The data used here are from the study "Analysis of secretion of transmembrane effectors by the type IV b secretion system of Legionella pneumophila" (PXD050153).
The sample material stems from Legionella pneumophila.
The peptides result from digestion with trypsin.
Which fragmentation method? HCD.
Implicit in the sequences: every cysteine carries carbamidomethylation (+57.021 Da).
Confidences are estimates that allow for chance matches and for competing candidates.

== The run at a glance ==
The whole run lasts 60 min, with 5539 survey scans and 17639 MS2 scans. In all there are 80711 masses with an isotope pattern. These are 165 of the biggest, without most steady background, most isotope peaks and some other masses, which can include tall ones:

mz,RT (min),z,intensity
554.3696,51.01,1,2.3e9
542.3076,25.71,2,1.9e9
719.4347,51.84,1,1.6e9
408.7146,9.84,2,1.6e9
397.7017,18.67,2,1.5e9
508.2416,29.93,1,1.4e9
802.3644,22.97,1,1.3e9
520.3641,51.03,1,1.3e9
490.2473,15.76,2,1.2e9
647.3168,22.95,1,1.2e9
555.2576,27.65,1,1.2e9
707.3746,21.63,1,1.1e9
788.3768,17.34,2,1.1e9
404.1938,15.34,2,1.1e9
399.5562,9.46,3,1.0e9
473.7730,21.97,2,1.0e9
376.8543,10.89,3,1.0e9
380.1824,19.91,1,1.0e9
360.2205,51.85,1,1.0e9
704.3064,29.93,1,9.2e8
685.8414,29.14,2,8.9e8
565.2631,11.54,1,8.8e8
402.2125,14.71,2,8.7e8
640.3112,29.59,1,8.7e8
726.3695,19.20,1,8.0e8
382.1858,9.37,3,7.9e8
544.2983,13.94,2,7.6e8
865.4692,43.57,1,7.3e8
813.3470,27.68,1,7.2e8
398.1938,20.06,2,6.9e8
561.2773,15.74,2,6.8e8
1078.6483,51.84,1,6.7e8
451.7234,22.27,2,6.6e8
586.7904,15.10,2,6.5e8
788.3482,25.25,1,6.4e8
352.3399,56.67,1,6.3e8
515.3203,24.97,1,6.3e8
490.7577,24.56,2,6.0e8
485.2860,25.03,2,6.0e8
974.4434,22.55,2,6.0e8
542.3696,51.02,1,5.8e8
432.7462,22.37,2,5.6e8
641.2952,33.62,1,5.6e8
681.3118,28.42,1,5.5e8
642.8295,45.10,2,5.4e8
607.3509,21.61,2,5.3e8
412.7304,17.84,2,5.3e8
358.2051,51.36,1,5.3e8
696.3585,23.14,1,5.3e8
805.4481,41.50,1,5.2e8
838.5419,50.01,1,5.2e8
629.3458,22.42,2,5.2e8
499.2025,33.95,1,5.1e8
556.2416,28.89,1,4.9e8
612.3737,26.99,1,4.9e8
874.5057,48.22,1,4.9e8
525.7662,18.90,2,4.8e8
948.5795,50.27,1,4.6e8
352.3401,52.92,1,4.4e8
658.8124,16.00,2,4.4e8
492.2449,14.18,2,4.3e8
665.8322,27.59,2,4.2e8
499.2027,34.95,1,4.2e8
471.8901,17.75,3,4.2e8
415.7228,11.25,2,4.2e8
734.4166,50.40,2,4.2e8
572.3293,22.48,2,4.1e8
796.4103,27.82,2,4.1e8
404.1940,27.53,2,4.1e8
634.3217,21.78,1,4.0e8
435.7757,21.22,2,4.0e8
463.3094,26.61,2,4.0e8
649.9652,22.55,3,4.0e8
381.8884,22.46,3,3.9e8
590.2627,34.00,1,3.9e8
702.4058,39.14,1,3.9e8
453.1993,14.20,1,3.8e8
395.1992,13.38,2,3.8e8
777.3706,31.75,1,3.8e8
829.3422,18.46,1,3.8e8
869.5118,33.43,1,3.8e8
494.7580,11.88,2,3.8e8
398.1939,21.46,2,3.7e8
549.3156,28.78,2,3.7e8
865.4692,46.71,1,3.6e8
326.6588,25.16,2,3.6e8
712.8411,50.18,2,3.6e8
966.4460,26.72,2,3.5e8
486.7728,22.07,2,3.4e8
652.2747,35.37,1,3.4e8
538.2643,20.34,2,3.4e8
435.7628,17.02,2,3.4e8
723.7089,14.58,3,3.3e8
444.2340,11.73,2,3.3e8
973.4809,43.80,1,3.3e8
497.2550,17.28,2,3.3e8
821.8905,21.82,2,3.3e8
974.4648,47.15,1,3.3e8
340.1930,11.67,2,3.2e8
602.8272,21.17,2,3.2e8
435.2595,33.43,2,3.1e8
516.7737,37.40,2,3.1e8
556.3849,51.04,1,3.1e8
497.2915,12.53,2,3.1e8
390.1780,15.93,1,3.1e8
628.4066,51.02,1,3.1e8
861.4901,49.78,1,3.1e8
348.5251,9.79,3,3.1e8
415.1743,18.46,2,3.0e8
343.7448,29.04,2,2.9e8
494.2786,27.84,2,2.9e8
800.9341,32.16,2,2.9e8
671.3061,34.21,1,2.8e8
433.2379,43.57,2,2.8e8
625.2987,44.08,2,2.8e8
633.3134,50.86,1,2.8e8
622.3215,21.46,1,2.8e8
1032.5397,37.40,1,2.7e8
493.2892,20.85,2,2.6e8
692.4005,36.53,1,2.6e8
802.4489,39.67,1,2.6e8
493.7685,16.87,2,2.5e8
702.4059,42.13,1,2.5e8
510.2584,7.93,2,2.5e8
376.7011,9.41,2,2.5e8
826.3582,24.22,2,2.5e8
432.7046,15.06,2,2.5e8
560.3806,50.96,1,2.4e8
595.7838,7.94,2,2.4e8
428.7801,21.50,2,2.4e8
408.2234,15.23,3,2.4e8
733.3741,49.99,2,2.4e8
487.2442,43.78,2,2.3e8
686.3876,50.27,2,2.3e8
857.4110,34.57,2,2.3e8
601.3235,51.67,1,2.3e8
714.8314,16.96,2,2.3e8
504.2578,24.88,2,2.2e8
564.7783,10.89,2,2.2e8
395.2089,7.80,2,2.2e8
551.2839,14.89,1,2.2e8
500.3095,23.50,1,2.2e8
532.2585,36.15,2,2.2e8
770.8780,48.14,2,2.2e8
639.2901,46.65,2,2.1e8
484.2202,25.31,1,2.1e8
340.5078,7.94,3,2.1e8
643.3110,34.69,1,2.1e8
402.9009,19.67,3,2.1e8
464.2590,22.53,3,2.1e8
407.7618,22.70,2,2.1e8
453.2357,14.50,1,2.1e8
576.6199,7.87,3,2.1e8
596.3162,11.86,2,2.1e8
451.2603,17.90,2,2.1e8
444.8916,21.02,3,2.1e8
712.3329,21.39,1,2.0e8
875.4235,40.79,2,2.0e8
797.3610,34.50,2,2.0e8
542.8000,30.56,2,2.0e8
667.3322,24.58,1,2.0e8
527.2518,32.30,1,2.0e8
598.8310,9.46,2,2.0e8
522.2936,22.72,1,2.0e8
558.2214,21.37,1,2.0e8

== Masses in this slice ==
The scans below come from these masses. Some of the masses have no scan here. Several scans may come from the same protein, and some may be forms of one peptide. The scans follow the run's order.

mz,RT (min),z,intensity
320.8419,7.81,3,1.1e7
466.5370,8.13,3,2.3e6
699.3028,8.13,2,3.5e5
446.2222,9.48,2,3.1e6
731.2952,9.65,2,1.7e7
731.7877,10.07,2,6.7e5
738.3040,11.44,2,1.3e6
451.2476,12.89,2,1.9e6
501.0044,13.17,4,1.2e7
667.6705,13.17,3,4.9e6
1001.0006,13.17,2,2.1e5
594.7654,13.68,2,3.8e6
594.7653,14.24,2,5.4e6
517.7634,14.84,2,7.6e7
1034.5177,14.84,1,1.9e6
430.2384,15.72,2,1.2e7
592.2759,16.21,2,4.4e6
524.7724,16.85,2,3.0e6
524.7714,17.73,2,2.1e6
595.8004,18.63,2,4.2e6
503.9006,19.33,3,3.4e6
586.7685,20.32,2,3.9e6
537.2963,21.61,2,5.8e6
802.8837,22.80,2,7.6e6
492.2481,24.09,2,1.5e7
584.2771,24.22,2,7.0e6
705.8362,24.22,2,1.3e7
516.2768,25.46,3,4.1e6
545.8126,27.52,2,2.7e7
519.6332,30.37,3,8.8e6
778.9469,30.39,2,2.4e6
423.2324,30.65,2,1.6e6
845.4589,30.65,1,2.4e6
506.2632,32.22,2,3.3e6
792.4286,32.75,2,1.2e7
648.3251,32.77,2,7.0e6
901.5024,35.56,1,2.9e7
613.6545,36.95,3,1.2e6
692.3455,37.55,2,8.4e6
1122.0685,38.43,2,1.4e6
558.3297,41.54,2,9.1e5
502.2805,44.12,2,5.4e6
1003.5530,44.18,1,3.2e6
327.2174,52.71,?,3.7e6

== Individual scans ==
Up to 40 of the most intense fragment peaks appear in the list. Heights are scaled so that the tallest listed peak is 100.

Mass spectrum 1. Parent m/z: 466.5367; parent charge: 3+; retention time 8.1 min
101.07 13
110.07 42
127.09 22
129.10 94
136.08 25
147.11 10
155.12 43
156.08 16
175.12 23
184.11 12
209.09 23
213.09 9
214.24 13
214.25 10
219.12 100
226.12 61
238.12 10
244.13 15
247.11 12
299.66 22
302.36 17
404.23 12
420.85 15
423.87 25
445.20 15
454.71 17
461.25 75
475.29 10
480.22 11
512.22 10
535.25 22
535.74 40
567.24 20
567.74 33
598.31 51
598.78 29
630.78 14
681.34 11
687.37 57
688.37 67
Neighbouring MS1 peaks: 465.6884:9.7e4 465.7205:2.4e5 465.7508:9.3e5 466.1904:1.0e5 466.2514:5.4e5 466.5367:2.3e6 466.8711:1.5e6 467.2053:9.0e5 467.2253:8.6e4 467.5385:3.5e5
Possible identities:
* M[+15.9949]VQDYM[+15.9949]HGTQR [0.99]
Source protein: Alpha/beta fold hydrolase (JBJ86_10835, A0AAN5T166)
Peaks accounted for:
- 101.07: Imm-Q
- 110.07: Imm-H
- 136.08: Imm-Y
- 175.12: y1
- 219.12: a2
- 247.11: b2
- 299.66: y5^2
- 404.23: y3
- 445.20: prec-CH4SO^3
- 454.71: y7^2
- 461.25: y4
- 480.22: y8-CH4SO^2
- 512.22: y8^2
- 567.24: y9-H2O^2
- 567.74: y9-NH3^2
- 598.31: y5
- 681.34: y6-CH4SO

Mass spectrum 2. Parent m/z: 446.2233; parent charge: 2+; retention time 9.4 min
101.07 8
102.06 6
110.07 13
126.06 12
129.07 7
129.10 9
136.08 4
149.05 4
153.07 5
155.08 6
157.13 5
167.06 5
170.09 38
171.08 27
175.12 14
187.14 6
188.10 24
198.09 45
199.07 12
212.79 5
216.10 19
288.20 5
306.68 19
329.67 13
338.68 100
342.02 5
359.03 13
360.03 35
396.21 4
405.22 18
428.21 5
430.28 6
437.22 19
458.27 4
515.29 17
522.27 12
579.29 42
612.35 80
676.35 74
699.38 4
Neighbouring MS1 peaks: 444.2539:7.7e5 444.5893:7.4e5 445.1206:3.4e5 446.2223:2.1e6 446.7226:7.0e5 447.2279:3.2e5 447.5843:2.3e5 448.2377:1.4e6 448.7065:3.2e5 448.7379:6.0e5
Possible identities:
* QSPGSM[+15.9949]LR [0.99]
Source protein: Alpha/beta fold hydrolase (JBJ86_10835, A0AAN5T166)
Peaks accounted for:
- 101.07: a1
- 155.08: int PG
- 175.12: y1
- 188.10: a2
- 198.09: b2-H2O
- 199.07: b2-NH3
- 216.10: b2
- 288.20: y2
- 306.68: y6-CH4SO^2
- 329.67: y6-H2O^2
- 338.68: y6^2
- 437.22: prec-H2O^2
- 458.27: y4-CH4SO
- 515.29: y5-CH4SO
- 522.27: y4
- 579.29: y5
- 612.35: y6-CH4SO
- 676.35: y6
- 699.38: y7-CH4SO

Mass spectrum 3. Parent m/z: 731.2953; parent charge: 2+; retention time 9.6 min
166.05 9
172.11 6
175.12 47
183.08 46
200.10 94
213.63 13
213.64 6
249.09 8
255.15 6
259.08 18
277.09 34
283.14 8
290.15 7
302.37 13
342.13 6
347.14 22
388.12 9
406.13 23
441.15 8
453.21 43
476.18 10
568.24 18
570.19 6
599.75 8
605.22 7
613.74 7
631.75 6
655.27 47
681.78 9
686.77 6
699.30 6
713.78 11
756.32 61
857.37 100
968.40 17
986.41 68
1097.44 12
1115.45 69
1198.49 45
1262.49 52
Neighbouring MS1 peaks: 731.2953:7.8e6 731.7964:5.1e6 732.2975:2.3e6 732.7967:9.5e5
Possible identities:
* AQM[+15.9949]EETTSDYDR [0.99]
Source protein: Chaperonin GroEL (groEL, Q5ZXP3)
Peaks accounted for:
- 172.11: a2
- 175.12: y1
- 183.08: b2-NH3
- 200.10: b2
- 249.09: int M[+15.9949]E-CO
- 259.08: int M[+15.9949]E-H2O
- 277.09: int M[+15.9949]E
- 283.14: b3-CH4SO
- 290.15: y2
- 347.14: b3
- 388.12: int M[+15.9949]EE-H2O
- 406.13: int M[+15.9949]EE
- 453.21: y3
- 476.18: b4
- 568.24: y4
- 599.75: y10-CH4SO^2
- 605.22: b5
- 631.75: y10^2
- 655.27: y5
- 686.77: y11-H2O^2
- 699.30: prec-CH4SO^2
- 756.32: y6
- 857.37: y7
- 968.40: y8-H2O
- 986.41: y8
- 1097.44: y9-H2O
- 1115.45: y9
- 1198.49: y10-CH4SO
- 1262.49: y10

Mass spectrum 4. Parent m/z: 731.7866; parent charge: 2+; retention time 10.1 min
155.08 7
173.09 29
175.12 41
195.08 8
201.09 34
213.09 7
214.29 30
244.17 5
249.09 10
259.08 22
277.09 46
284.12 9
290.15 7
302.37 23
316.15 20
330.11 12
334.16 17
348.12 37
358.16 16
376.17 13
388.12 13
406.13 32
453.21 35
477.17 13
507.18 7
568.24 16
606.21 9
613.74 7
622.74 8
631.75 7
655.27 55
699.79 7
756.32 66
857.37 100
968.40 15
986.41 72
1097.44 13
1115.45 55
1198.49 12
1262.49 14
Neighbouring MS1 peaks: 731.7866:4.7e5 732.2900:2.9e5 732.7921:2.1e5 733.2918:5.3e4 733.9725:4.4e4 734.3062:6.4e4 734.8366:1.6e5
Compared with scan 3, the neutral mass is about 0.98 Da heavier. The peaks in common include that scan's y4, y5, y6, y7, y8, y9, y10 and y10^2. Moved by the same mass: scan 3's b2 to 201.09, b3 to 348.12, b4 to 477.17, b5 to 606.21.
Possible identities:
* AQ[+0.9840]M[+15.9949]EETTSDYDR [0.98]
Source protein: Chaperonin GroEL (groEL, Q5ZXP3)
Peaks accounted for:
- 173.09: a2
- 175.12: y1
- 201.09: b2
- 249.09: int Q[+0.9840]M[+15.9949]-CO
- 277.09: int Q[+0.9840]M[+15.9949]
- 284.12: b3-CH4SO
- 290.15: y2
- 330.11: b3-H2O
- 348.12: b3
- 388.12: int Q[+0.9840]M[+15.9949]E-H2O
- 406.13: int Q[+0.9840]M[+15.9949]E
- 453.21: y3
- 477.17: b4
- 507.18: int M[+15.9949]EET
- 568.24: y4
- 606.21: b5
- 622.74: y10-H2O^2
- 631.75: y10^2
- 655.27: y5
- 699.79: prec-CH4SO^2
- 756.32: y6
- 857.37: y7
- 968.40: y8-H2O
- 986.41: y8
- 1097.44: y9-H2O
- 1115.45: y9
- 1198.49: y10-CH4SO
- 1262.49: y10

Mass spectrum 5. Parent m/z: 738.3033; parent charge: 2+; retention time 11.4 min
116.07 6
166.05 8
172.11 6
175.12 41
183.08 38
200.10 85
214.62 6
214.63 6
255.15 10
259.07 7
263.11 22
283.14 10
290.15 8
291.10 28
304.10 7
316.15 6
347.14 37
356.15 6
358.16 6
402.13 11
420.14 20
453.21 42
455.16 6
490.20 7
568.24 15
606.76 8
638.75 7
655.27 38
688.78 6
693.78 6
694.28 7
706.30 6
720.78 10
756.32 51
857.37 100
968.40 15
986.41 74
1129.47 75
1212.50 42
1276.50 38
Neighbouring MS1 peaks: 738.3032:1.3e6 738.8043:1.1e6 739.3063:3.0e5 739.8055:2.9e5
Relative to scan 3, the neutral mass is about 14.02 Da heavier. Shared peaks include that scan's y1, y2, y3, y4, y5, y6, y7 and y8. Shifted by that mass, divided by the ion's charge: that scan's b4 to 490.20, y9 to 1129.47, y10 to 1276.50, y10^2 to 638.75.
Possible identities:
* AQM[+15.9949]E[+14.0157]ETTSDYDR [0.90]
Source protein: Chaperonin GroEL (groEL, Q5ZXP3)
Peaks accounted for:
- 172.11: a2
- 175.12: y1
- 183.08: b2-NH3
- 200.10: b2
- 263.11: int M[+15.9949]E[+14.0157]-CO
- 283.14: b3-CH4SO
- 290.15: y2
- 291.10: int M[+15.9949]E[+14.0157]
- 347.14: b3
- 402.13: int M[+15.9949]E[+14.0157]E-H2O
- 420.14: int M[+15.9949]E[+14.0157]E
- 453.21: y3
- 490.20: b4
- 568.24: y4
- 606.76: y10-CH4SO^2
- 638.75: y10^2
- 655.27: y5
- 693.78: y11-H2O^2
- 694.28: y11-H2O^2 M+1
- 706.30: prec-CH4SO^2
- 756.32: y6
- 857.37: y7
- 968.40: y8-H2O
- 986.41: y8
- 1129.47: y9
- 1212.50: y10-CH4SO
- 1276.50: y10

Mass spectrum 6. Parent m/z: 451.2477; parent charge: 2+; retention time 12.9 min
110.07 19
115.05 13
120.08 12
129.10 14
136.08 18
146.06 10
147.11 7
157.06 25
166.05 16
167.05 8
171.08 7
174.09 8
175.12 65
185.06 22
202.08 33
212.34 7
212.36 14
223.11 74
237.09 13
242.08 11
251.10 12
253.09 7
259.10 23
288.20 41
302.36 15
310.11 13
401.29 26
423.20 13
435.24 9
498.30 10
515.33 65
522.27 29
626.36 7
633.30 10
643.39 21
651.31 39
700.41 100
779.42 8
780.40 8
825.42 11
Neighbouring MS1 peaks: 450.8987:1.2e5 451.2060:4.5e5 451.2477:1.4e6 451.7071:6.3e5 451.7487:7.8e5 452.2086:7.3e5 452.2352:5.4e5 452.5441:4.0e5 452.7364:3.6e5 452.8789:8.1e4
Possible identities:
* SNGQNLIR [0.99]
Source protein: Alpha/beta fold hydrolase (JBJ86_10835, A0AAN5T166)
Peaks accounted for:
- 174.09: a2
- 175.12: y1
- 185.06: b2-NH3
- 202.08: b2
- 242.08: b3-NH3
- 259.10: b3
- 288.20: y2
- 401.29: y3
- 498.30: y4-NH3
- 515.33: y4
- 626.36: y5-NH3
- 643.39: y5
- 700.41: y6

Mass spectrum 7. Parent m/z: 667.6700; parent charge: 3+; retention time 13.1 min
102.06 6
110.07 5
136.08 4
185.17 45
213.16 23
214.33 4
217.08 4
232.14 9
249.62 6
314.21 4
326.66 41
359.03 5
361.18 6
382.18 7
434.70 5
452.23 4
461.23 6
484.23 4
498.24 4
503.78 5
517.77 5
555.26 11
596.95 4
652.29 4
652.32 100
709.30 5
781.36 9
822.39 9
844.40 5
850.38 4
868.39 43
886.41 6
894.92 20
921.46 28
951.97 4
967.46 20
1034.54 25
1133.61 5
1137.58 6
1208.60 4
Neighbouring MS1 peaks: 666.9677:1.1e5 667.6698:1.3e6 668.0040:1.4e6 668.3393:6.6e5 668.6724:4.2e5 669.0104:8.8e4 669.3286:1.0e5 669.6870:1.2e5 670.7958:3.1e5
Possible identities:
* VLTNGGHNAGIVSEPGHEGR [0.99]
Source protein: Alpha/beta fold hydrolase (JBJ86_10835, A0AAN5T166)
Peaks accounted for:
- 102.06: Imm-E
- 110.07: Imm-H
- 185.17: a2
- 213.16: b2
- 217.08: int SE
- 232.14: y2
- 249.62: y4^2
- 314.21: b3
- 326.66: y6^2
- 361.18: y3
- 382.18: y7-H2O^2
- 434.70: y8^2
- 452.23: b10-H2O^2
- 461.23: b10^2
- 484.23: y9^2
- 498.24: y4
- 517.77: b11^2
- 555.26: y5
- 596.95: y18^3
- 652.32: y6
- 781.36: y7
- 844.40: y17^2
- 850.38: y8-H2O
- 868.39: y8
- 886.41: y18-NH3^2
- 894.92: y18^2
- 921.46: b10
- 967.46: y9
- 1034.54: b11
- 1133.61: b12
- 1137.58: y11
- 1208.60: y12

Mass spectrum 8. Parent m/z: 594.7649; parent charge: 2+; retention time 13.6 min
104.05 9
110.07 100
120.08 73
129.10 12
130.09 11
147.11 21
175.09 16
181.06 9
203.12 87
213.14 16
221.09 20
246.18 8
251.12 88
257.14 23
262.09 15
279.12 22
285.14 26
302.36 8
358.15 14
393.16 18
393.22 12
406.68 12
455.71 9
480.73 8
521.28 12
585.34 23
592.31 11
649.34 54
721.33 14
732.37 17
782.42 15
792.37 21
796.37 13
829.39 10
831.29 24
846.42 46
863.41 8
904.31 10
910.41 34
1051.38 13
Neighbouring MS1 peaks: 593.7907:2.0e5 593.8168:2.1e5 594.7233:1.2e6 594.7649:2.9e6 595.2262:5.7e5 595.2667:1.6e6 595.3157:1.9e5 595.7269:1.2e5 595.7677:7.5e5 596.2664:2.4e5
Possible identities:
* FMNM[+15.9949]GAQM[+15.9949]VK [0.99]
Source protein: Chaperonin GroEL (groEL, Q5ZXP3)
Peaks accounted for:
- 104.05: Imm-M
- 120.08: Imm-F
- 129.10: y1-H2O
- 130.09: y1-NH3
- 147.11: y1
- 246.18: y2
- 251.12: a2
- 262.09: int NM[+15.9949]
- 279.12: b2
- 393.16: b3
- 393.22: y3
- 455.71: y8^2
- 521.28: y4
- 585.34: y6-CH4SO
- 592.31: y5
- 649.34: y6
- 732.37: y7-CH4SO
- 796.37: y7
- 846.42: y8-CH4SO
- 910.41: y8

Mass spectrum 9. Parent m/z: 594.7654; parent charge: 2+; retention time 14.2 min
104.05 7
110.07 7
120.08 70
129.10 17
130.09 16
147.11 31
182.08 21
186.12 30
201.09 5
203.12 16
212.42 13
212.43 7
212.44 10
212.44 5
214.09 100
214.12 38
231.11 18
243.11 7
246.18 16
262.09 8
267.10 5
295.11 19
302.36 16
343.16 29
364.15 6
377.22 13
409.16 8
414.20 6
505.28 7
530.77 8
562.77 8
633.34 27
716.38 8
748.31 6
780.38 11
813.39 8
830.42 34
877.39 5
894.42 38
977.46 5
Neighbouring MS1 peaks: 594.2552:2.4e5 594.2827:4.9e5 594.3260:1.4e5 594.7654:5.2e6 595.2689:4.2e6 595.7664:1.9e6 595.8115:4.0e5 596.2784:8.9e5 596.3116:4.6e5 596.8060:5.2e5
Possible identities:
* FM[+15.9949]NM[+15.9949]GAQMVK [0.99]
Source protein: Chaperonin GroEL (groEL, Q5ZXP3)
Peaks accounted for:
- 104.05: Imm-M
- 120.08: Imm-F
- 129.10: y1-H2O
- 130.09: y1-NH3
- 147.11: y1
- 231.11: b2-CH4SO
- 246.18: y2
- 295.11: b2
- 377.22: y3
- 409.16: b3
- 505.28: y4
- 562.77: prec-CH4SO^2
- 633.34: y6
- 716.38: y7-CH4SO
- 748.31: b7-CH4SO
- 780.38: y7
- 830.42: y8-CH4SO
- 877.39: y8-NH3
- 894.42: y8
- 977.46: y9-CH4SO

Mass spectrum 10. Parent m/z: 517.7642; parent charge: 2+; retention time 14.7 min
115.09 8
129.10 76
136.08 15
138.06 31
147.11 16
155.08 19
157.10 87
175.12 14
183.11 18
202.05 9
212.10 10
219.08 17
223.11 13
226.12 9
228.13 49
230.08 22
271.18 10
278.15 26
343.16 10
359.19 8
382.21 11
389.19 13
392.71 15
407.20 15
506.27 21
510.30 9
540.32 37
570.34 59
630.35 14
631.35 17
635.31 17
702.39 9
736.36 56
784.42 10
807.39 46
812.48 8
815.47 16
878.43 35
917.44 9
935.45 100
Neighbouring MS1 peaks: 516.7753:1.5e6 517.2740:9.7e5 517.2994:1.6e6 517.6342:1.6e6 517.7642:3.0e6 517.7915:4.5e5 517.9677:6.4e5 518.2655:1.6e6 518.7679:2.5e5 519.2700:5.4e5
Possible identities:
* VGAATEVEMK [0.99]
Source protein: Chaperonin GroEL (groEL, Q5ZXP3)
Peaks accounted for:
- 129.10: a2
- 147.11: y1
- 157.10: b2
- 228.13: b3
- 278.15: y2
- 382.21: b5-H2O
- 389.19: y3-H2O
- 407.20: y3
- 506.27: y4
- 635.31: y5
- 736.36: y6
- 807.39: y7
- 878.43: y8
- 917.44: y9-H2O
- 935.45: y9

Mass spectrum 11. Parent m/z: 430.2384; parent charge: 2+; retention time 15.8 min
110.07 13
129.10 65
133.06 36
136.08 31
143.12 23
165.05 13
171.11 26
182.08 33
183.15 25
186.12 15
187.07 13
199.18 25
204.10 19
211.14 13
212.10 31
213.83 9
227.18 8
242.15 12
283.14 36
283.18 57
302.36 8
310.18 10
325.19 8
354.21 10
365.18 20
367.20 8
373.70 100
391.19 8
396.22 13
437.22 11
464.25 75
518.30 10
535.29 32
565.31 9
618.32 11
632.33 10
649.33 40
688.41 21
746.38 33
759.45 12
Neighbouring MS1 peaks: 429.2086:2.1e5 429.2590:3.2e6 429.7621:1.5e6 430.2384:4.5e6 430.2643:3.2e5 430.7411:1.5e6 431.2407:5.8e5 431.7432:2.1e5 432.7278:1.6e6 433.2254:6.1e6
Possible identities:
* LPNAPGKY [0.99]
Source protein: Alpha/beta fold hydrolase (JBJ86_10835, A0AAN5T166)
Peaks accounted for:
- 136.08: Imm-Y
- 182.08: y1
- 183.15: a2
- 186.12: int GK
- 211.14: b2
- 212.10: int PN
- 283.14: int PNA
- 283.18: int PGK
- 310.18: y2
- 325.19: b3
- 354.21: int APGK
- 365.18: y7-NH3^2
- 367.20: y3
- 373.70: y7^2
- 396.22: b4
- 437.22: int PNAPG
- 464.25: y4
- 535.29: y5
- 565.31: int PNAPGK
- 649.33: y6
- 746.38: y7

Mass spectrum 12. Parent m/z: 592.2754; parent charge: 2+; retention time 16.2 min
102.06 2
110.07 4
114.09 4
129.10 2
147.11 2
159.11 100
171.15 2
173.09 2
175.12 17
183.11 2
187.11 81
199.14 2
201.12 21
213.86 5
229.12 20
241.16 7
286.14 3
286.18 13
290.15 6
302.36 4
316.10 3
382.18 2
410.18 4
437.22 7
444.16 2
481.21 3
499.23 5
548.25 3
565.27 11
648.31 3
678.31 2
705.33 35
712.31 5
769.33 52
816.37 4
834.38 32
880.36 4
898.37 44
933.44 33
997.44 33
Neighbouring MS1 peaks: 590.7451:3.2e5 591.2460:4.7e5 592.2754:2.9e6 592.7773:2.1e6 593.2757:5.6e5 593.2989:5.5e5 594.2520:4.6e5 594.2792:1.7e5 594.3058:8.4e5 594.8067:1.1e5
Possible identities:
* SVVEGM[+15.9949]QFDR [0.99]
Source protein: Chaperonin GroEL (groEL, Q5ZXP3)
Peaks accounted for:
- 102.06: Imm-E
- 159.11: a2
- 171.15: int VV-CO
- 175.12: y1
- 187.11: b2
- 199.14: int VV
- 201.12: int VE-CO
- 229.12: int VE
- 286.14: int VEG
- 286.18: b3
- 290.15: y2
- 437.22: y3
- 499.23: y8^2
- 548.25: y4-NH3
- 565.27: y4
- 648.31: y5-CH4SO
- 705.33: y6-CH4SO
- 712.31: y5
- 769.33: y6
- 834.38: y7-CH4SO
- 880.36: y7-H2O
- 898.37: y7
- 933.44: y8-CH4SO
- 997.44: y8

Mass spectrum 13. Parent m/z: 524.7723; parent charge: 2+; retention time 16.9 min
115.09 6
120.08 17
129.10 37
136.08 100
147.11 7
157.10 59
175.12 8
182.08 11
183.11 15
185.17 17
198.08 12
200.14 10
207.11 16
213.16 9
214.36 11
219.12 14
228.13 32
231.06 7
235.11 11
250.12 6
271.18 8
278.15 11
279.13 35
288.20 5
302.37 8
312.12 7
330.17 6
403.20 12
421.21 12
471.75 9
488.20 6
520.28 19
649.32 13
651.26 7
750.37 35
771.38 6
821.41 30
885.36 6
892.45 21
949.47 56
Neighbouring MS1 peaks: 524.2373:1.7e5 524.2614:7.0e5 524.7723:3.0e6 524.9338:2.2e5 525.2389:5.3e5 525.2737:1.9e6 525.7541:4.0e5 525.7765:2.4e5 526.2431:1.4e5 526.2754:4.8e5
Compared with scan 10, this peptide measures about 14.02 Da heavier. Shared peaks include that scan's b2, b3, y1 and y2. Moved by the same mass: scan 10's y3 to 421.21, y4 to 520.28, y5 to 649.32, y6 to 750.37, y7 to 821.41.
Possible identities:
* VGAATEVE[+14.0157]MK [0.90]
Source protein: Chaperonin GroEL (groEL, Q5ZXP3)
Peaks accounted for:
- 129.10: a2
- 147.11: y1
- 157.10: b2
- 200.14: a3
- 228.13: b3
- 278.15: y2
- 330.17: int TEV
- 403.20: y3-H2O
- 421.21: y3
- 520.28: y4
- 649.32: y5
- 750.37: y6
- 821.41: y7
- 892.45: y8
- 949.47: y9

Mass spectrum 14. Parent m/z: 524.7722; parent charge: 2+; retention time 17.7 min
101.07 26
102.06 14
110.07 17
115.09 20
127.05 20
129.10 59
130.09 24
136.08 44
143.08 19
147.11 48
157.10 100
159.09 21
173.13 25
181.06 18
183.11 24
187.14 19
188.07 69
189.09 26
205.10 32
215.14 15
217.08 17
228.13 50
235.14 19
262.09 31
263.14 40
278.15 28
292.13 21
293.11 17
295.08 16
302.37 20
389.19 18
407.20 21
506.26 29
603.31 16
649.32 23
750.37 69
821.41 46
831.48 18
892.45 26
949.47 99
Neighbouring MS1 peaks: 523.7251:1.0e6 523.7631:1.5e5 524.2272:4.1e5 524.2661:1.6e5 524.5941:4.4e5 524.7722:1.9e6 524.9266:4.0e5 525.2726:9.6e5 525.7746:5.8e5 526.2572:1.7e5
The same precursor as scan 13. A modification may sit on another residue here, which would move the fragments between the two sites. Recurring here: that scan's b3, y1, y2, y5, y6, y7, y8 and y9.
Possible identities:
* VGAATE[+14.0157]VEMK [0.90]
Source protein: Chaperonin GroEL (groEL, Q5ZXP3)
Peaks accounted for:
- 102.06: Imm-E
- 115.09: int AA-CO
- 129.10: a2
- 130.09: y1-NH3
- 143.08: int AA
- 147.11: y1
- 157.10: b2
- 228.13: b3
- 278.15: y2
- 389.19: y3-H2O
- 407.20: y3
- 506.26: y4
- 649.32: y5
- 750.37: y6
- 821.41: y7
- 892.45: y8
- 949.47: y9

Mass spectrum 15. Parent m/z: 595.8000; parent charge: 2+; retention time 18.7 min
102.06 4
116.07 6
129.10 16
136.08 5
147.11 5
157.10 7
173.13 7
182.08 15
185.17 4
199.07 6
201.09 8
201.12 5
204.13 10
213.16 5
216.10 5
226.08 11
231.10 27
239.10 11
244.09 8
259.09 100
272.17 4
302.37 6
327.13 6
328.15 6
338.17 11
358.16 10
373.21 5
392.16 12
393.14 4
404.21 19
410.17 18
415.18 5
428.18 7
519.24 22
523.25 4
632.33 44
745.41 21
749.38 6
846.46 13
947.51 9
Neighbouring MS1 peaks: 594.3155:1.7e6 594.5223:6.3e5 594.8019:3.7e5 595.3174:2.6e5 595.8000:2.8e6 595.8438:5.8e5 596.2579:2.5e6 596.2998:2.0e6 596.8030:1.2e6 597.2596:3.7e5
Possible identities:
* ENTTIIDGE[+14.0157]GK [0.85]
Source protein: Chaperonin GroEL (groEL, Q5ZXP3)
Peaks accounted for:
- 102.06: a1
- 129.10: y1-H2O
- 147.11: y1
- 204.13: y2
- 216.10: a2
- 226.08: b2-H2O
- 244.09: b2
- 327.13: b3-H2O
- 373.21: y7^2
- 404.21: y4
- 428.18: b4-H2O
- 519.24: y5
- 632.33: y6
- 745.41: y7
- 846.46: y8
- 947.51: y9

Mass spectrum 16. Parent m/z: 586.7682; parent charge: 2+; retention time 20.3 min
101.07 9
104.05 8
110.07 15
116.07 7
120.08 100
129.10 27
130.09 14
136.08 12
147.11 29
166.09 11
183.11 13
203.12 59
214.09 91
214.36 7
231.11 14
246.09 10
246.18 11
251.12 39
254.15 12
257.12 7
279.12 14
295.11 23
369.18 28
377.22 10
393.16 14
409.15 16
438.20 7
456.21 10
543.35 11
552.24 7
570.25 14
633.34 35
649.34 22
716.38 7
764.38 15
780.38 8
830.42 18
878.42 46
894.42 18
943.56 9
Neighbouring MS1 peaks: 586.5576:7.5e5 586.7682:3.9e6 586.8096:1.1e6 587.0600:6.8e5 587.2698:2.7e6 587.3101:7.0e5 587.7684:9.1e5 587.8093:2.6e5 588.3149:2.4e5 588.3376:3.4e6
Relative to scan 8, the neutral mass is about 15.99 Da lighter. Recurring here: scan 8's y1 and y2. Shifted by that mass: scan 8's y3 to 377.22, y6 to 633.34.
Possible identities:
* FM[+15.9949]NMGAQMVK [0.80]
* FMNM[+15.9949]GAQMVK [0.20]
These differ only in where the modification sits.
Source protein: Chaperonin GroEL (groEL, Q5ZXP3)
Peaks accounted for, assuming the first:
- 101.07: Imm-Q
- 104.05: Imm-M
- 120.08: Imm-F
- 129.10: y1-H2O
- 130.09: y1-NH3
- 147.11: y1
- 231.11: b2-CH4SO
- 246.18: y2
- 257.12: int GAQ
- 295.11: b2
- 377.22: y3
- 409.15: b3
- 633.34: y6
- 764.38: y7
- 878.42: y8

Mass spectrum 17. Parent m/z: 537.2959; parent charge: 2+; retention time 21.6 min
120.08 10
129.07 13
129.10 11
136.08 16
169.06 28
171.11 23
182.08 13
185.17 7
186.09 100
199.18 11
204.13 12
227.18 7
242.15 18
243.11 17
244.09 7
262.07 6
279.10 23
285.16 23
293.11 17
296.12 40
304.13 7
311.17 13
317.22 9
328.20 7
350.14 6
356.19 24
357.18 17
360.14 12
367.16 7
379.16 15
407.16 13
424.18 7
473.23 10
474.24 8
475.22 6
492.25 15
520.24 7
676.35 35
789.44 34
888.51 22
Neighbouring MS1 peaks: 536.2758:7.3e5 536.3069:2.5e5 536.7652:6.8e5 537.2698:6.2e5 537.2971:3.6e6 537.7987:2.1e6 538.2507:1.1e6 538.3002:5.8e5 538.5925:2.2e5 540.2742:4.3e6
Possible identities:
* GQVISEE[+14.0157]IGK [0.45]
* GQVISE[+14.0157]EIGK [0.45]
These differ only in where the modification sits.
Source protein: Chaperonin GroEL (groEL, Q5ZXP3)
Peaks accounted for, assuming the first:
- 129.10: y1-H2O
- 169.06: b2-NH3
- 186.09: b2
- 204.13: y2
- 285.16: b3
- 317.22: y3
- 360.14: int SEE[+14.0157]
- 473.23: int ISEE[+14.0157]
- 676.35: y6
- 789.44: y7
- 888.51: y8

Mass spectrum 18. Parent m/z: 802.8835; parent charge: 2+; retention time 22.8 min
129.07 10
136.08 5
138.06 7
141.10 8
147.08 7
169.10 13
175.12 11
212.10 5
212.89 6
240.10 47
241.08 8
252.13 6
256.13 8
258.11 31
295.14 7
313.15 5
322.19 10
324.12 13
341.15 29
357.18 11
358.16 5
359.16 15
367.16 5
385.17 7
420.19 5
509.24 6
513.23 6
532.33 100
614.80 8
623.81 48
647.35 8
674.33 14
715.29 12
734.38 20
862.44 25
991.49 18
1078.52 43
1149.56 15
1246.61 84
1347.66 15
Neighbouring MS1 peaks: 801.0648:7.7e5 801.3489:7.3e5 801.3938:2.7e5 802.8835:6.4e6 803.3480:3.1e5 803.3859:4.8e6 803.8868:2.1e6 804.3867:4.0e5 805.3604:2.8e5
Possible identities:
* EQTPASEQSDPIFR [0.99]
Source protein: Alpha/beta fold hydrolase (JBJ86_10835, A0AAN5T166)
Peaks accounted for:
- 141.10: int PA-CO
- 169.10: int PA
- 175.12: y1
- 240.10: b2-H2O
- 241.08: b2-NH3
- 256.13: int PAS
- 258.11: b2
- 322.19: y2
- 341.15: b3-H2O
- 357.18: int TPAS
- 359.16: b3
- 385.17: int PASE
- 509.24: b5-H2O
- 513.23: int PASEQ
- 532.33: y4
- 614.80: y11-H2O^2
- 623.81: y11^2
- 647.35: y5
- 674.33: y12^2
- 734.38: y6
- 862.44: y7
- 991.49: y8
- 1078.52: y9
- 1149.56: y10
- 1246.61: y11
- 1347.66: y12

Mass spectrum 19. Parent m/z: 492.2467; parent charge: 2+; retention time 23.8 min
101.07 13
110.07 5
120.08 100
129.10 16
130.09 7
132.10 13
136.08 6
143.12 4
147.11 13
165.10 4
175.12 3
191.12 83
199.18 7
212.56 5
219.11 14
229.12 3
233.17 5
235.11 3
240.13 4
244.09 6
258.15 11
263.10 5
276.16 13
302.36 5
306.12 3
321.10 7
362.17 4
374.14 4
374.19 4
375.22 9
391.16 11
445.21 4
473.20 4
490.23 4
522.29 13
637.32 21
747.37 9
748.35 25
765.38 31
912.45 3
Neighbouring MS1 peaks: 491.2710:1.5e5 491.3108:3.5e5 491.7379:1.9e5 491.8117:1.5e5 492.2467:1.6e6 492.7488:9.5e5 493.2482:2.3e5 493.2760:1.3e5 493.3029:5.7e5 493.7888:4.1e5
Possible identities:
* AFQDFVEK [0.99]
Source protein: Alpha/beta fold hydrolase (JBJ86_10835, A0AAN5T166)
Peaks accounted for:
- 101.07: Imm-Q
- 120.08: Imm-F
- 129.10: y1-H2O
- 130.09: y1-NH3
- 147.11: y1
- 191.12: a2
- 219.11: b2
- 229.12: int VE
- 235.11: int DF-CO
- 244.09: int QD
- 258.15: y2-H2O
- 263.10: int DF
- 276.16: y2
- 362.17: int DFV
- 374.19: y6-H2O^2
- 375.22: y3
- 391.16: int FQD
- 490.23: int QDFV
- 522.29: y4
- 637.32: y5
- 747.37: y6-H2O
- 748.35: y6-NH3
- 765.38: y6
- 912.45: y7

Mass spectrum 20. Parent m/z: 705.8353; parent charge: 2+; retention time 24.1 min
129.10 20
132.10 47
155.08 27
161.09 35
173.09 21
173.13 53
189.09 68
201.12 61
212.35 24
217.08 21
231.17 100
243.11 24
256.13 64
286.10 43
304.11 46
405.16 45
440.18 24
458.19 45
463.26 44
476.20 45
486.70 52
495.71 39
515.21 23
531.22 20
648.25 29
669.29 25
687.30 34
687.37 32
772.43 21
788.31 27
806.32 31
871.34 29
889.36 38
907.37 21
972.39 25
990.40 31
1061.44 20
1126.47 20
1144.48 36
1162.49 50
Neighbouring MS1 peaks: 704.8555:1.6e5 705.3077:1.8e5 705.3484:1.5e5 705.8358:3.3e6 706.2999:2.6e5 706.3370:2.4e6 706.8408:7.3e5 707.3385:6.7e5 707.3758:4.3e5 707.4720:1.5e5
Possible identities:
* TSDTAGDGTTTATVL [0.99]
Source protein: Chaperonin GroEL (groEL, Q5ZXP3)
Peaks accounted for:
- 132.10: y1
- 155.08: int TA-H2O
- 161.09: a2
- 173.09: int TA
- 173.13: int TV-CO
- 189.09: b2
- 201.12: int TV
- 217.08: int DT
- 231.17: y2
- 286.10: b3-H2O
- 304.11: b3
- 405.16: b4
- 458.19: b5-H2O
- 476.20: b5
- 515.21: b6-H2O
- 648.25: b7
- 788.31: b9-H2O
- 806.32: b9
- 889.36: b10-H2O
- 907.37: b10
- 990.40: b11-H2O
- 1061.44: b12-H2O
- 1162.49: b13-H2O

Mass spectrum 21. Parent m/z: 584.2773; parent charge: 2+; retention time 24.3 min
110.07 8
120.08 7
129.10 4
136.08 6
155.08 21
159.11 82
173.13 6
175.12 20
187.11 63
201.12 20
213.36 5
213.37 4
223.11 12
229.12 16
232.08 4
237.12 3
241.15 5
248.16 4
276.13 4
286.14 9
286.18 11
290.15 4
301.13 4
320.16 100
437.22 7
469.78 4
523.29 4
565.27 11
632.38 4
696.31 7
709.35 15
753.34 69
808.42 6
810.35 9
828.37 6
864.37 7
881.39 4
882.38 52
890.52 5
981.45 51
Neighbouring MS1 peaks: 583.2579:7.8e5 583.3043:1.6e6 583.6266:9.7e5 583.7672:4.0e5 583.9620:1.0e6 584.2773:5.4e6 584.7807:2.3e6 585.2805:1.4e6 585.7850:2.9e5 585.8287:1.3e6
Relative to scan 12, the neutral mass is about 16.00 Da lighter. Recurring here: that scan's b2, b3, y1, y2, y3 and y4. Shifted by that mass: that scan's y5 to 696.31, y6 to 753.34, y7 to 882.38, y8 to 981.45.
Possible identities:
* SVVEGMQFDR [0.99]
Source protein: Chaperonin GroEL (groEL, Q5ZXP3)
Peaks accounted for:
- 120.08: Imm-F
- 159.11: a2
- 175.12: y1
- 187.11: b2
- 201.12: int VE-CO
- 229.12: int VE
- 276.13: int QF
- 286.14: int VEG
- 286.18: b3
- 290.15: y2
- 437.22: y3
- 565.27: y4
- 696.31: y5
- 753.34: y6
- 864.37: y7-H2O
- 882.38: y7
- 981.45: y8

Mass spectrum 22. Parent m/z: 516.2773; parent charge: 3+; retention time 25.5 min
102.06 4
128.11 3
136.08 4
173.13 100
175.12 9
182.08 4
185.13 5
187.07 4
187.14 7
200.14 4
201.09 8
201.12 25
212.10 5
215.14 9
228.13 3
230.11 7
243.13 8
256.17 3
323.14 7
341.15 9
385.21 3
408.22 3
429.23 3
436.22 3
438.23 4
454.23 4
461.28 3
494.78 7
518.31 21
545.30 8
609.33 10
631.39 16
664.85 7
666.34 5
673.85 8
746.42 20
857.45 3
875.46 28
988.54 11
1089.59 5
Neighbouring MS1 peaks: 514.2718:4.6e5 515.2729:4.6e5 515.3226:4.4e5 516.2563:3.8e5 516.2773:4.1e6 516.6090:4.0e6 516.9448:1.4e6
Possible identities:
* SLEGATLEDLGSAKR [0.99]
Source protein: Chaperonin GroEL (groEL, Q5ZXP3)
Peaks accounted for:
- 102.06: Imm-E
- 173.13: a2
- 175.12: y1
- 187.07: int EG
- 187.14: int TL-CO
- 200.14: int AK
- 201.12: b2
- 212.10: int GAT-H2O
- 215.14: int TL
- 230.11: int GAT
- 243.13: int LE
- 429.23: y8-H2O^2
- 438.23: y8^2
- 461.28: y4
- 494.78: y9^2
- 518.31: y5
- 545.30: y10^2
- 609.33: y12^2
- 631.39: y6
- 664.85: y13-H2O^2
- 673.85: y13^2
- 746.42: y7
- 857.45: y8-H2O
- 875.46: y8
- 988.54: y9
- 1089.59: y10

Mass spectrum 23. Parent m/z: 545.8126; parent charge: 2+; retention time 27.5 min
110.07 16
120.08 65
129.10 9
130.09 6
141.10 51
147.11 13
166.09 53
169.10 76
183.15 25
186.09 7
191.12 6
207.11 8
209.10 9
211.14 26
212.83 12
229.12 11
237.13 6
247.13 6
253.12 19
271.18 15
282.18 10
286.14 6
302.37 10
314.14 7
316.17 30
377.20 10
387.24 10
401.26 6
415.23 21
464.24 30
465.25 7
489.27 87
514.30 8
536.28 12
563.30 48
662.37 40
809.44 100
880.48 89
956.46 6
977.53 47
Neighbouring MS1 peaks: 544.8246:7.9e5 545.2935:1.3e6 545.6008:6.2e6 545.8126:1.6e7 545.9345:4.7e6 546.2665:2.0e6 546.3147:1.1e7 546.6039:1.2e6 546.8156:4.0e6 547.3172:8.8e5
Possible identities:
* IPAFVVSTEK [0.99]
Source protein: Alpha/beta fold hydrolase (JBJ86_10835, A0AAN5T166)
Peaks accounted for:
- 120.08: Imm-F
- 129.10: y1-H2O
- 130.09: y1-NH3
- 141.10: int PA-CO
- 147.11: y1
- 169.10: int PA
- 183.15: a2
- 211.14: b2
- 282.18: b3
- 316.17: int PAF
- 377.20: y3
- 415.23: int PAFV
- 464.24: y4
- 489.27: y9^2
- 514.30: int PAFVV
- 563.30: y5
- 662.37: y6
- 809.44: y7
- 880.48: y8
- 977.53: y9

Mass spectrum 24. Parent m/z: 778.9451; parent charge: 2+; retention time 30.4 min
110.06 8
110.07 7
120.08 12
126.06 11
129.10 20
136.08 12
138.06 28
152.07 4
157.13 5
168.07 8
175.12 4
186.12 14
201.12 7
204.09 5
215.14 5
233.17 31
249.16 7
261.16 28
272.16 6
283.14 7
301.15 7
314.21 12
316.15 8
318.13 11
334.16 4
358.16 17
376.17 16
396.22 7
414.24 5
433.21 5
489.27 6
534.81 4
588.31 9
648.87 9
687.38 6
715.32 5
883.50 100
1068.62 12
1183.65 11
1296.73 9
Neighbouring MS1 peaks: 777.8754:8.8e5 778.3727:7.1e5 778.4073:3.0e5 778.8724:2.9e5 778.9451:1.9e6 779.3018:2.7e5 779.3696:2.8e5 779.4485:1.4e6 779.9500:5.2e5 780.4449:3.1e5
Possible identities:
* FILDGKPVVGENIR [0.99]
Source protein: Alpha/beta fold hydrolase (JBJ86_10835, A0AAN5T166)
Peaks accounted for:
- 120.08: Imm-F
- 175.12: y1
- 186.12: int GK
- 233.17: a2
- 261.16: b2
- 301.15: int DGK
- 414.24: int LDGK
- 489.27: b4
- 534.81: y10^2
- 588.31: y5
- 648.87: y12^2
- 687.38: y6
- 883.50: y8
- 1068.62: y10
- 1183.65: y11
- 1296.73: y12

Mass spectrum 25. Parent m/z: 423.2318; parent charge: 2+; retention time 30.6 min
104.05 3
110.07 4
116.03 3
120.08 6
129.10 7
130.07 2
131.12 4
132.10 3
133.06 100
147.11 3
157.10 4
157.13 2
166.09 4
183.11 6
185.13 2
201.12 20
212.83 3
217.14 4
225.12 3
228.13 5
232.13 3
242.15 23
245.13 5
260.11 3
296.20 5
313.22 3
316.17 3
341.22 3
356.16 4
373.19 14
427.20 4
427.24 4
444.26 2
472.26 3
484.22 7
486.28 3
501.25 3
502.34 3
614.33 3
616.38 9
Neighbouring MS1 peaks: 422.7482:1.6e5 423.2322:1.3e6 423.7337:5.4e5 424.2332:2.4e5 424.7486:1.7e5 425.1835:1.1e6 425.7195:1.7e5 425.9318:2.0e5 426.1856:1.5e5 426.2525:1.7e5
Possible identities:
* LQMLAGVN [0.98]
Source protein: Chaperonin GroEL (groEL, Q5ZXP3)
Peaks accounted for:
- 104.05: Imm-M
- 116.03: y1-NH3
- 129.10: int GV-CO
- 133.06: y1
- 157.10: int GV
- 157.13: int LA-CO
- 185.13: int LA
- 217.14: int ML-CO
- 225.12: b2-NH3
- 228.13: int AGV
- 232.13: y2
- 242.15: b2
- 245.13: int ML
- 260.11: int QM
- 316.17: int MLA
- 341.22: int LAGV
- 356.16: b3-NH3
- 373.19: b3
- 486.28: b4
- 614.33: b6

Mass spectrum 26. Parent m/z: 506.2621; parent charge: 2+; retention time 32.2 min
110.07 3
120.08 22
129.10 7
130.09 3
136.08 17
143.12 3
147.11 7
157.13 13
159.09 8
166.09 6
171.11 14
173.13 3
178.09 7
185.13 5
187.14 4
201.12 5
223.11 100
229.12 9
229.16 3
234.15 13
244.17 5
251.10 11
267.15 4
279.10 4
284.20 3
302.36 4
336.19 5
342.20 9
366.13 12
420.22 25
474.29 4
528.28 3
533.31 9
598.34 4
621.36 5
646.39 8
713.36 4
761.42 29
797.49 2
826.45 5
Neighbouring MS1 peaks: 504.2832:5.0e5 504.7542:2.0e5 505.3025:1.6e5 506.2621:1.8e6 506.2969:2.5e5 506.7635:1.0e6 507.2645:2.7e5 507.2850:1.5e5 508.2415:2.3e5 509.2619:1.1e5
Possible identities:
* SYDLIWSK [0.99]
Source protein: Alpha/beta fold hydrolase (JBJ86_10835, A0AAN5T166)
Peaks accounted for:
- 129.10: y1-H2O
- 130.09: y1-NH3
- 136.08: Imm-Y
- 147.11: y1
- 159.09: Imm-W
- 201.12: int DL-CO
- 223.11: a2
- 229.12: int DL
- 234.15: y2
- 251.10: b2
- 279.10: int YD
- 342.20: int DLI
- 366.13: b3
- 420.22: y3
- 528.28: int DLIW
- 533.31: y4
- 646.39: y5
- 761.42: y6

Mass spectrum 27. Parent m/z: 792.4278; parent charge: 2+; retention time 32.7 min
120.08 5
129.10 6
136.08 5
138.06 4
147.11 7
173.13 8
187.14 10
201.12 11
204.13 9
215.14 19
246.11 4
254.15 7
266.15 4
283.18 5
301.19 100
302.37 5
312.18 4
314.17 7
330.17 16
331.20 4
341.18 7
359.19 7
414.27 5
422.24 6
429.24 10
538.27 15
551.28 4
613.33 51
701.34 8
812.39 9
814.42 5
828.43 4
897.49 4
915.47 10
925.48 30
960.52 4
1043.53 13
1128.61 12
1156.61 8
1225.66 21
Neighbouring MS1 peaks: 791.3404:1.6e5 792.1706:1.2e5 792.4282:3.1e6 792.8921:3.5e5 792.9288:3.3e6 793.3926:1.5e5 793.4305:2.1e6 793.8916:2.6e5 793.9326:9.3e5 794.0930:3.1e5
Possible identities:
* ITGSPPAGVENFIPGK [0.99]
Source protein: Alpha/beta fold hydrolase (JBJ86_10835, A0AAN5T166)
Peaks accounted for:
- 120.08: Imm-F
- 129.10: y1-H2O
- 147.11: y1
- 187.14: a2
- 204.13: y2
- 215.14: b2
- 246.11: int TGS
- 254.15: b3-H2O
- 266.15: int PPA
- 283.18: y3-H2O
- 301.19: y3
- 331.20: a4
- 341.18: b4-H2O
- 359.19: b4
- 414.27: y4
- 422.24: int PPAGV
- 551.28: int PPAGVE
- 613.33: y12^2
- 960.52: y9
- 1128.61: y11
- 1225.66: y12

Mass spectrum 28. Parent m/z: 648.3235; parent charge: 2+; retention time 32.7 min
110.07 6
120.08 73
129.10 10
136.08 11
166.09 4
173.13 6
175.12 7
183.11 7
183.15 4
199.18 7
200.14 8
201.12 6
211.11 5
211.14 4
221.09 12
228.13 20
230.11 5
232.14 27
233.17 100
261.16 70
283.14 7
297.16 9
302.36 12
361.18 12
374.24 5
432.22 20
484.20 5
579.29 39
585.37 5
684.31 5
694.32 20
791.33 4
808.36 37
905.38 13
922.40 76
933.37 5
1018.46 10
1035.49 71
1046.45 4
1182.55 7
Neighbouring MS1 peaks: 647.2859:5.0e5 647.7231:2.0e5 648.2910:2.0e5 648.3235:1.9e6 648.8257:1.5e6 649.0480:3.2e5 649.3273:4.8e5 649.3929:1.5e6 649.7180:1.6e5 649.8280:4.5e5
Possible identities:
* LFLNNDFAEGR [0.99]
Source protein: Alpha/beta fold hydrolase (JBJ86_10835, A0AAN5T166)
Peaks accounted for:
- 120.08: Imm-F
- 175.12: y1
- 200.14: int LN-CO
- 228.13: int LN
- 232.14: y2
- 233.17: a2
- 261.16: b2
- 361.18: y3
- 374.24: b3
- 432.22: y4
- 579.29: y5
- 694.32: y6
- 791.33: y7-NH3
- 808.36: y7
- 905.38: y8-NH3
- 922.40: y8
- 1018.46: y9-NH3
- 1035.49: y9
- 1182.55: y10

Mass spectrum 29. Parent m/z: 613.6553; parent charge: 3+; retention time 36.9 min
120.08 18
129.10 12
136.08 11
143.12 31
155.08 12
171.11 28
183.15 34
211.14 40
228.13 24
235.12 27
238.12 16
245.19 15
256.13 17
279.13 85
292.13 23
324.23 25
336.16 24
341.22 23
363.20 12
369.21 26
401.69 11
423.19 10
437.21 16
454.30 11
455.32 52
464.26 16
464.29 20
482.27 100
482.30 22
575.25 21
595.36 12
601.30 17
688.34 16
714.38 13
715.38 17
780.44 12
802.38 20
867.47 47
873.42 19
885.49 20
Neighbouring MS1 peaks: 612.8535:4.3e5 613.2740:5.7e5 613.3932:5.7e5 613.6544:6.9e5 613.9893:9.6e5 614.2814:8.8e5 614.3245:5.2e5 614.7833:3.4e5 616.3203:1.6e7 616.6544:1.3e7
Possible identities:
* LGAM[+15.9949]DAINAVSNAIPHTK [0.99]
Source protein: Alpha/beta fold hydrolase (JBJ86_10835, A0AAN5T166)
Peaks accounted for:
- 129.10: y1-H2O
- 143.12: a2
- 171.11: b2
- 464.26: y4-H2O
- 482.27: y4
- 575.25: b6
- 595.36: y5
- 688.34: b7
- 780.44: y7
- 802.38: b8
- 867.47: y8
- 873.42: b9

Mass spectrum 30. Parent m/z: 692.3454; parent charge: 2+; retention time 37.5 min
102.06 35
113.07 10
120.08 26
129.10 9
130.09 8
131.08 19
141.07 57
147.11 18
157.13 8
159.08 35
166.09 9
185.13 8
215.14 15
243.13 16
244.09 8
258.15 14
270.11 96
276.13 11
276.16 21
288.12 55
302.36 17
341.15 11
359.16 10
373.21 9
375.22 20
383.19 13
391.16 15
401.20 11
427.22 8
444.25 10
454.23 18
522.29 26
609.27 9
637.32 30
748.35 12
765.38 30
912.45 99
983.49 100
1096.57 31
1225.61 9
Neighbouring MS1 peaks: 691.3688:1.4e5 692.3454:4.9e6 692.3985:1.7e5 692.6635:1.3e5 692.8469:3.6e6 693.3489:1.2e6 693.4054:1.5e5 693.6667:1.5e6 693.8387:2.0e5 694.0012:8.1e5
Against scan 19, this peptide measures about 400.20 Da heavier. The peaks in common include scan 19's y1, y2, y3, y4, y5, y6 and y7.
Possible identities:
* GTELAFQDFVEK [0.99]
Source protein: Alpha/beta fold hydrolase (JBJ86_10835, A0AAN5T166)
Peaks accounted for:
- 102.06: Imm-E
- 120.08: Imm-F
- 129.10: y1-H2O
- 130.09: y1-NH3
- 131.08: a2
- 141.07: b2-H2O
- 147.11: y1
- 157.13: int LA-CO
- 159.08: b2
- 185.13: int LA
- 215.14: int EL-CO
- 243.13: int EL
- 244.09: int QD
- 258.15: y2-H2O
- 270.11: b3-H2O
- 276.13: int FQ
- 276.16: y2
- 288.12: b3
- 373.21: a4
- 375.22: y3
- 383.19: y6^2
- 391.16: int FQD
- 401.20: b4
- 454.23: b5-H2O
- 522.29: y4
- 637.32: y5
- 748.35: y6-NH3
- 765.38: y6
- 912.45: y7
- 983.49: y8
- 1096.57: y9
- 1225.61: y10

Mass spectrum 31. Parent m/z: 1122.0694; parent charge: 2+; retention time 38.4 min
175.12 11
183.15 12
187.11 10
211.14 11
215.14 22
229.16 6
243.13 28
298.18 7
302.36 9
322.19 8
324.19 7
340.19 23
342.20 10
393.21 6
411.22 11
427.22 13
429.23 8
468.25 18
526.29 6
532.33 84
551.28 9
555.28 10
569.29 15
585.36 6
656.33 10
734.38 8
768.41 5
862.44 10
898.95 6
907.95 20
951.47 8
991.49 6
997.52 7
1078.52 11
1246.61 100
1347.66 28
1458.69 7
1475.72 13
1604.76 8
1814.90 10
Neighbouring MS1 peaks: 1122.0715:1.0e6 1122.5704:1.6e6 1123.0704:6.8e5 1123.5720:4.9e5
Against scan 18, this peptide measures about 638.37 Da heavier. The peaks in common include scan 18's y2, y4, y6, y7, y8, y9, y11 and y12. Moved by the same mass: that scan's b3 to 997.52 (b9 here).
Possible identities:
* EIVSPLEQTPASEQSDPIFR [0.99]
Source protein: Alpha/beta fold hydrolase (JBJ86_10835, A0AAN5T166)
Peaks accounted for:
- 175.12: y1
- 183.15: int PL-CO
- 187.11: int VS
- 211.14: int PL
- 215.14: a2
- 243.13: b2
- 298.18: int SPL
- 322.19: y2
- 324.19: b3-H2O
- 340.19: int PLE
- 342.20: b3
- 411.22: b4-H2O
- 427.22: int SPLE
- 429.23: b4
- 468.25: int PLEQ
- 526.29: b5
- 532.33: y4
- 569.29: int PLEQT
- 734.38: y6
- 768.41: b7
- 862.44: y7
- 898.95: y16-H2O^2
- 907.95: y16^2
- 951.47: y17^2
- 991.49: y8
- 997.52: b9
- 1078.52: y9
- 1246.61: y11
- 1347.66: y12
- 1458.69: y13-NH3
- 1475.72: y13
- 1604.76: y14
- 1814.90: y16

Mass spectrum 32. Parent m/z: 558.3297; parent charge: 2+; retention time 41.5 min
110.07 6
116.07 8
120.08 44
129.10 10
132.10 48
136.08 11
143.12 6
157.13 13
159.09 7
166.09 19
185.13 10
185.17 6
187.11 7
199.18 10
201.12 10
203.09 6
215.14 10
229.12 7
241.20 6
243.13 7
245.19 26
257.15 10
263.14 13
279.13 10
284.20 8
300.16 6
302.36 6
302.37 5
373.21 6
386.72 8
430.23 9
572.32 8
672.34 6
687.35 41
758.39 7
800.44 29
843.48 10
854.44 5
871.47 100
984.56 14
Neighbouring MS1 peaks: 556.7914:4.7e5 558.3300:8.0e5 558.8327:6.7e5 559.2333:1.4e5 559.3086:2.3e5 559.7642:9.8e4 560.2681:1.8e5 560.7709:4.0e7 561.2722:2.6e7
Possible identities:
* KAMLQDIAIL [0.99]
Source protein: Chaperonin GroEL (groEL, Q5ZXP3)
Peaks accounted for:
- 132.10: y1
- 157.13: int IA-CO
- 185.13: int IA
- 201.12: int DI-CO
- 203.09: int AM
- 229.12: int DI
- 245.19: y2
- 300.16: int DIA
- 572.32: b5
- 687.35: b6
- 800.44: b7
- 843.48: a8
- 854.44: b8-NH3
- 871.47: b8
- 984.56: b9

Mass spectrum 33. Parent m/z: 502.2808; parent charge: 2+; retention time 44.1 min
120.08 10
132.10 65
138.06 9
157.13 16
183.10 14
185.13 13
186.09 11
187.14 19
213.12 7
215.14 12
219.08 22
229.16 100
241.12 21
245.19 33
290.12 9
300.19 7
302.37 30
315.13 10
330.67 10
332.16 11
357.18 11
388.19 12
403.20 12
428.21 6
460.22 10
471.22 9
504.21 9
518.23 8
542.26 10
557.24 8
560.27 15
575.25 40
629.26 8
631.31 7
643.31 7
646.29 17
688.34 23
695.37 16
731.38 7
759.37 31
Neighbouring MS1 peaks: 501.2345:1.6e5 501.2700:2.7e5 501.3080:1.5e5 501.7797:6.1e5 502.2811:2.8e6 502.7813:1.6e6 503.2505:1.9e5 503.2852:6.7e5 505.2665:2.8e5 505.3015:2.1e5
Against scan 32, the neutral mass is about 112.10 Da lighter. Recurring here: scan 32's y1 and y2. Shifted by that mass: scan 32's b5 to 460.22 (b4 here), b6 to 575.25 (b5 here), b7 to 688.34 (b6 here), b8 to 759.37 (b7 here).
Possible identities:
* AM[+15.9949]LQDIAIL [0.99]
Source protein: Chaperonin GroEL (groEL, Q5ZXP3)
Peaks accounted for:
- 132.10: y1
- 219.08: b2
- 245.19: y2
- 332.16: b3
- 357.18: int LQD
- 428.21: int QDIA
- 460.22: b4
- 504.21: int M[+15.9949]LQD
- 557.24: b5-H2O
- 575.25: b5
- 688.34: b6
- 695.37: b7-CH4SO
- 731.38: a7
- 759.37: b7

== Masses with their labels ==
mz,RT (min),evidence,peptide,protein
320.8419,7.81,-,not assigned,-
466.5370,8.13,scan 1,M[+15.9949]VQDYM[+15.9949]HGTQR,Alpha/beta fold hydrolase (A0AAN5T166)
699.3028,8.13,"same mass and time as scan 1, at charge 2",M[+15.9949]VQDYM[+15.9949]HGTQR,Alpha/beta fold hydrolase (A0AAN5T166)
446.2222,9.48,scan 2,QSPGSM[+15.9949]LR,Alpha/beta fold hydrolase (A0AAN5T166)
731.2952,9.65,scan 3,AQM[+15.9949]EETTSDYDR,groEL
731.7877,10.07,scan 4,AQ[+0.9840]M[+15.9949]EETTSDYDR,groEL
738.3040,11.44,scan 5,AQM[+15.9949]E[+14.0157]ETTSDYDR,groEL
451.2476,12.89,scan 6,SNGQNLIR,Alpha/beta fold hydrolase (A0AAN5T166)
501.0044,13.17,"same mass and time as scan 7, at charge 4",VLTNGGHNAGIVSEPGHEGR,Alpha/beta fold hydrolase (A0AAN5T166)
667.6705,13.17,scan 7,VLTNGGHNAGIVSEPGHEGR,Alpha/beta fold hydrolase (A0AAN5T166)
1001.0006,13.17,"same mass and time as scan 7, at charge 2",VLTNGGHNAGIVSEPGHEGR,Alpha/beta fold hydrolase (A0AAN5T166)
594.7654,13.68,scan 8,FMNM[+15.9949]GAQM[+15.9949]VK,groEL
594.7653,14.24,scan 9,FM[+15.9949]NM[+15.9949]GAQMVK,groEL
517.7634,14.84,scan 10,VGAATEVEMK,groEL
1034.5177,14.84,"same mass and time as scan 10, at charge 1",VGAATEVEMK,groEL
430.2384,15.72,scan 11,LPNAPGKY,Alpha/beta fold hydrolase (A0AAN5T166)
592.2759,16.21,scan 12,SVVEGM[+15.9949]QFDR,groEL
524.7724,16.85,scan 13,VGAATEVE[+14.0157]MK,groEL
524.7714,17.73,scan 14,VGAATE[+14.0157]VEMK,groEL
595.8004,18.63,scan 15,ENTTIIDGE[+14.0157]GK,groEL
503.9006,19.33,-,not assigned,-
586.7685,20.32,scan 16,FM[+15.9949]NMGAQMVK (site uncertain),groEL
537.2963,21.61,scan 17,GQVISEE[+14.0157]IGK (site uncertain),groEL
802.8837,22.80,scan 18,EQTPASEQSDPIFR,Alpha/beta fold hydrolase (A0AAN5T166)
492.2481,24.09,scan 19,AFQDFVEK,Alpha/beta fold hydrolase (A0AAN5T166)
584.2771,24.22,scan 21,SVVEGMQFDR,groEL
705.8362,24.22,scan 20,TSDTAGDGTTTATVL,groEL
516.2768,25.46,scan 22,SLEGATLEDLGSAKR,groEL
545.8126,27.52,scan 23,IPAFVVSTEK,Alpha/beta fold hydrolase (A0AAN5T166)
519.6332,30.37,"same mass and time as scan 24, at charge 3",FILDGKPVVGENIR,Alpha/beta fold hydrolase (A0AAN5T166)
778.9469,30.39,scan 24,FILDGKPVVGENIR,Alpha/beta fold hydrolase (A0AAN5T166)
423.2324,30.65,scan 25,LQMLAGVN,groEL
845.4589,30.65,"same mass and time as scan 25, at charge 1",LQMLAGVN,groEL
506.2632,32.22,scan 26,SYDLIWSK,Alpha/beta fold hydrolase (A0AAN5T166)
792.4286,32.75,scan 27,ITGSPPAGVENFIPGK,Alpha/beta fold hydrolase (A0AAN5T166)
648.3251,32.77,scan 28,LFLNNDFAEGR,Alpha/beta fold hydrolase (A0AAN5T166)
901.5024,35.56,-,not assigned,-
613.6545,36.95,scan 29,LGAM[+15.9949]DAINAVSNAIPHTK,Alpha/beta fold hydrolase (A0AAN5T166)
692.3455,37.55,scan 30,GTELAFQDFVEK,Alpha/beta fold hydrolase (A0AAN5T166)
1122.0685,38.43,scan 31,EIVSPLEQTPASEQSDPIFR,Alpha/beta fold hydrolase (A0AAN5T166)
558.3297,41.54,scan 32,KAMLQDIAIL,groEL
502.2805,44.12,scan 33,AM[+15.9949]LQDIAIL,groEL
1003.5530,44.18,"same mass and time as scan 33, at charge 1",AM[+15.9949]LQDIAIL,groEL
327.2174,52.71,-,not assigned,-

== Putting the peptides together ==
- Scans 1, 2, 6, 7, 11, 18, 19, 23, 24, 26, 27, 28, 29, 30 and 31: 15 peptides of Alpha/beta fold hydrolase (JBJ86_10835, A0AAN5T166). These scans cover residues 43-62, 97-104, 206-241, 329-346, 428-446, 473-507, 530-549 and 605-612 of its 616 residues.
- Scans 3, 4, 5, 8, 9, 10, 12, 13, 14, 15, 16, 17, 20, 21, 22, 25, 32 and 33: 11 peptides of Chaperonin GroEL (groEL, Q5ZXP3). These scans cover residues 13-20, 65-74, 80-94, 187-196, 285-294, 297-321, 327-337, 350-361 and 380-389 of its 548 residues.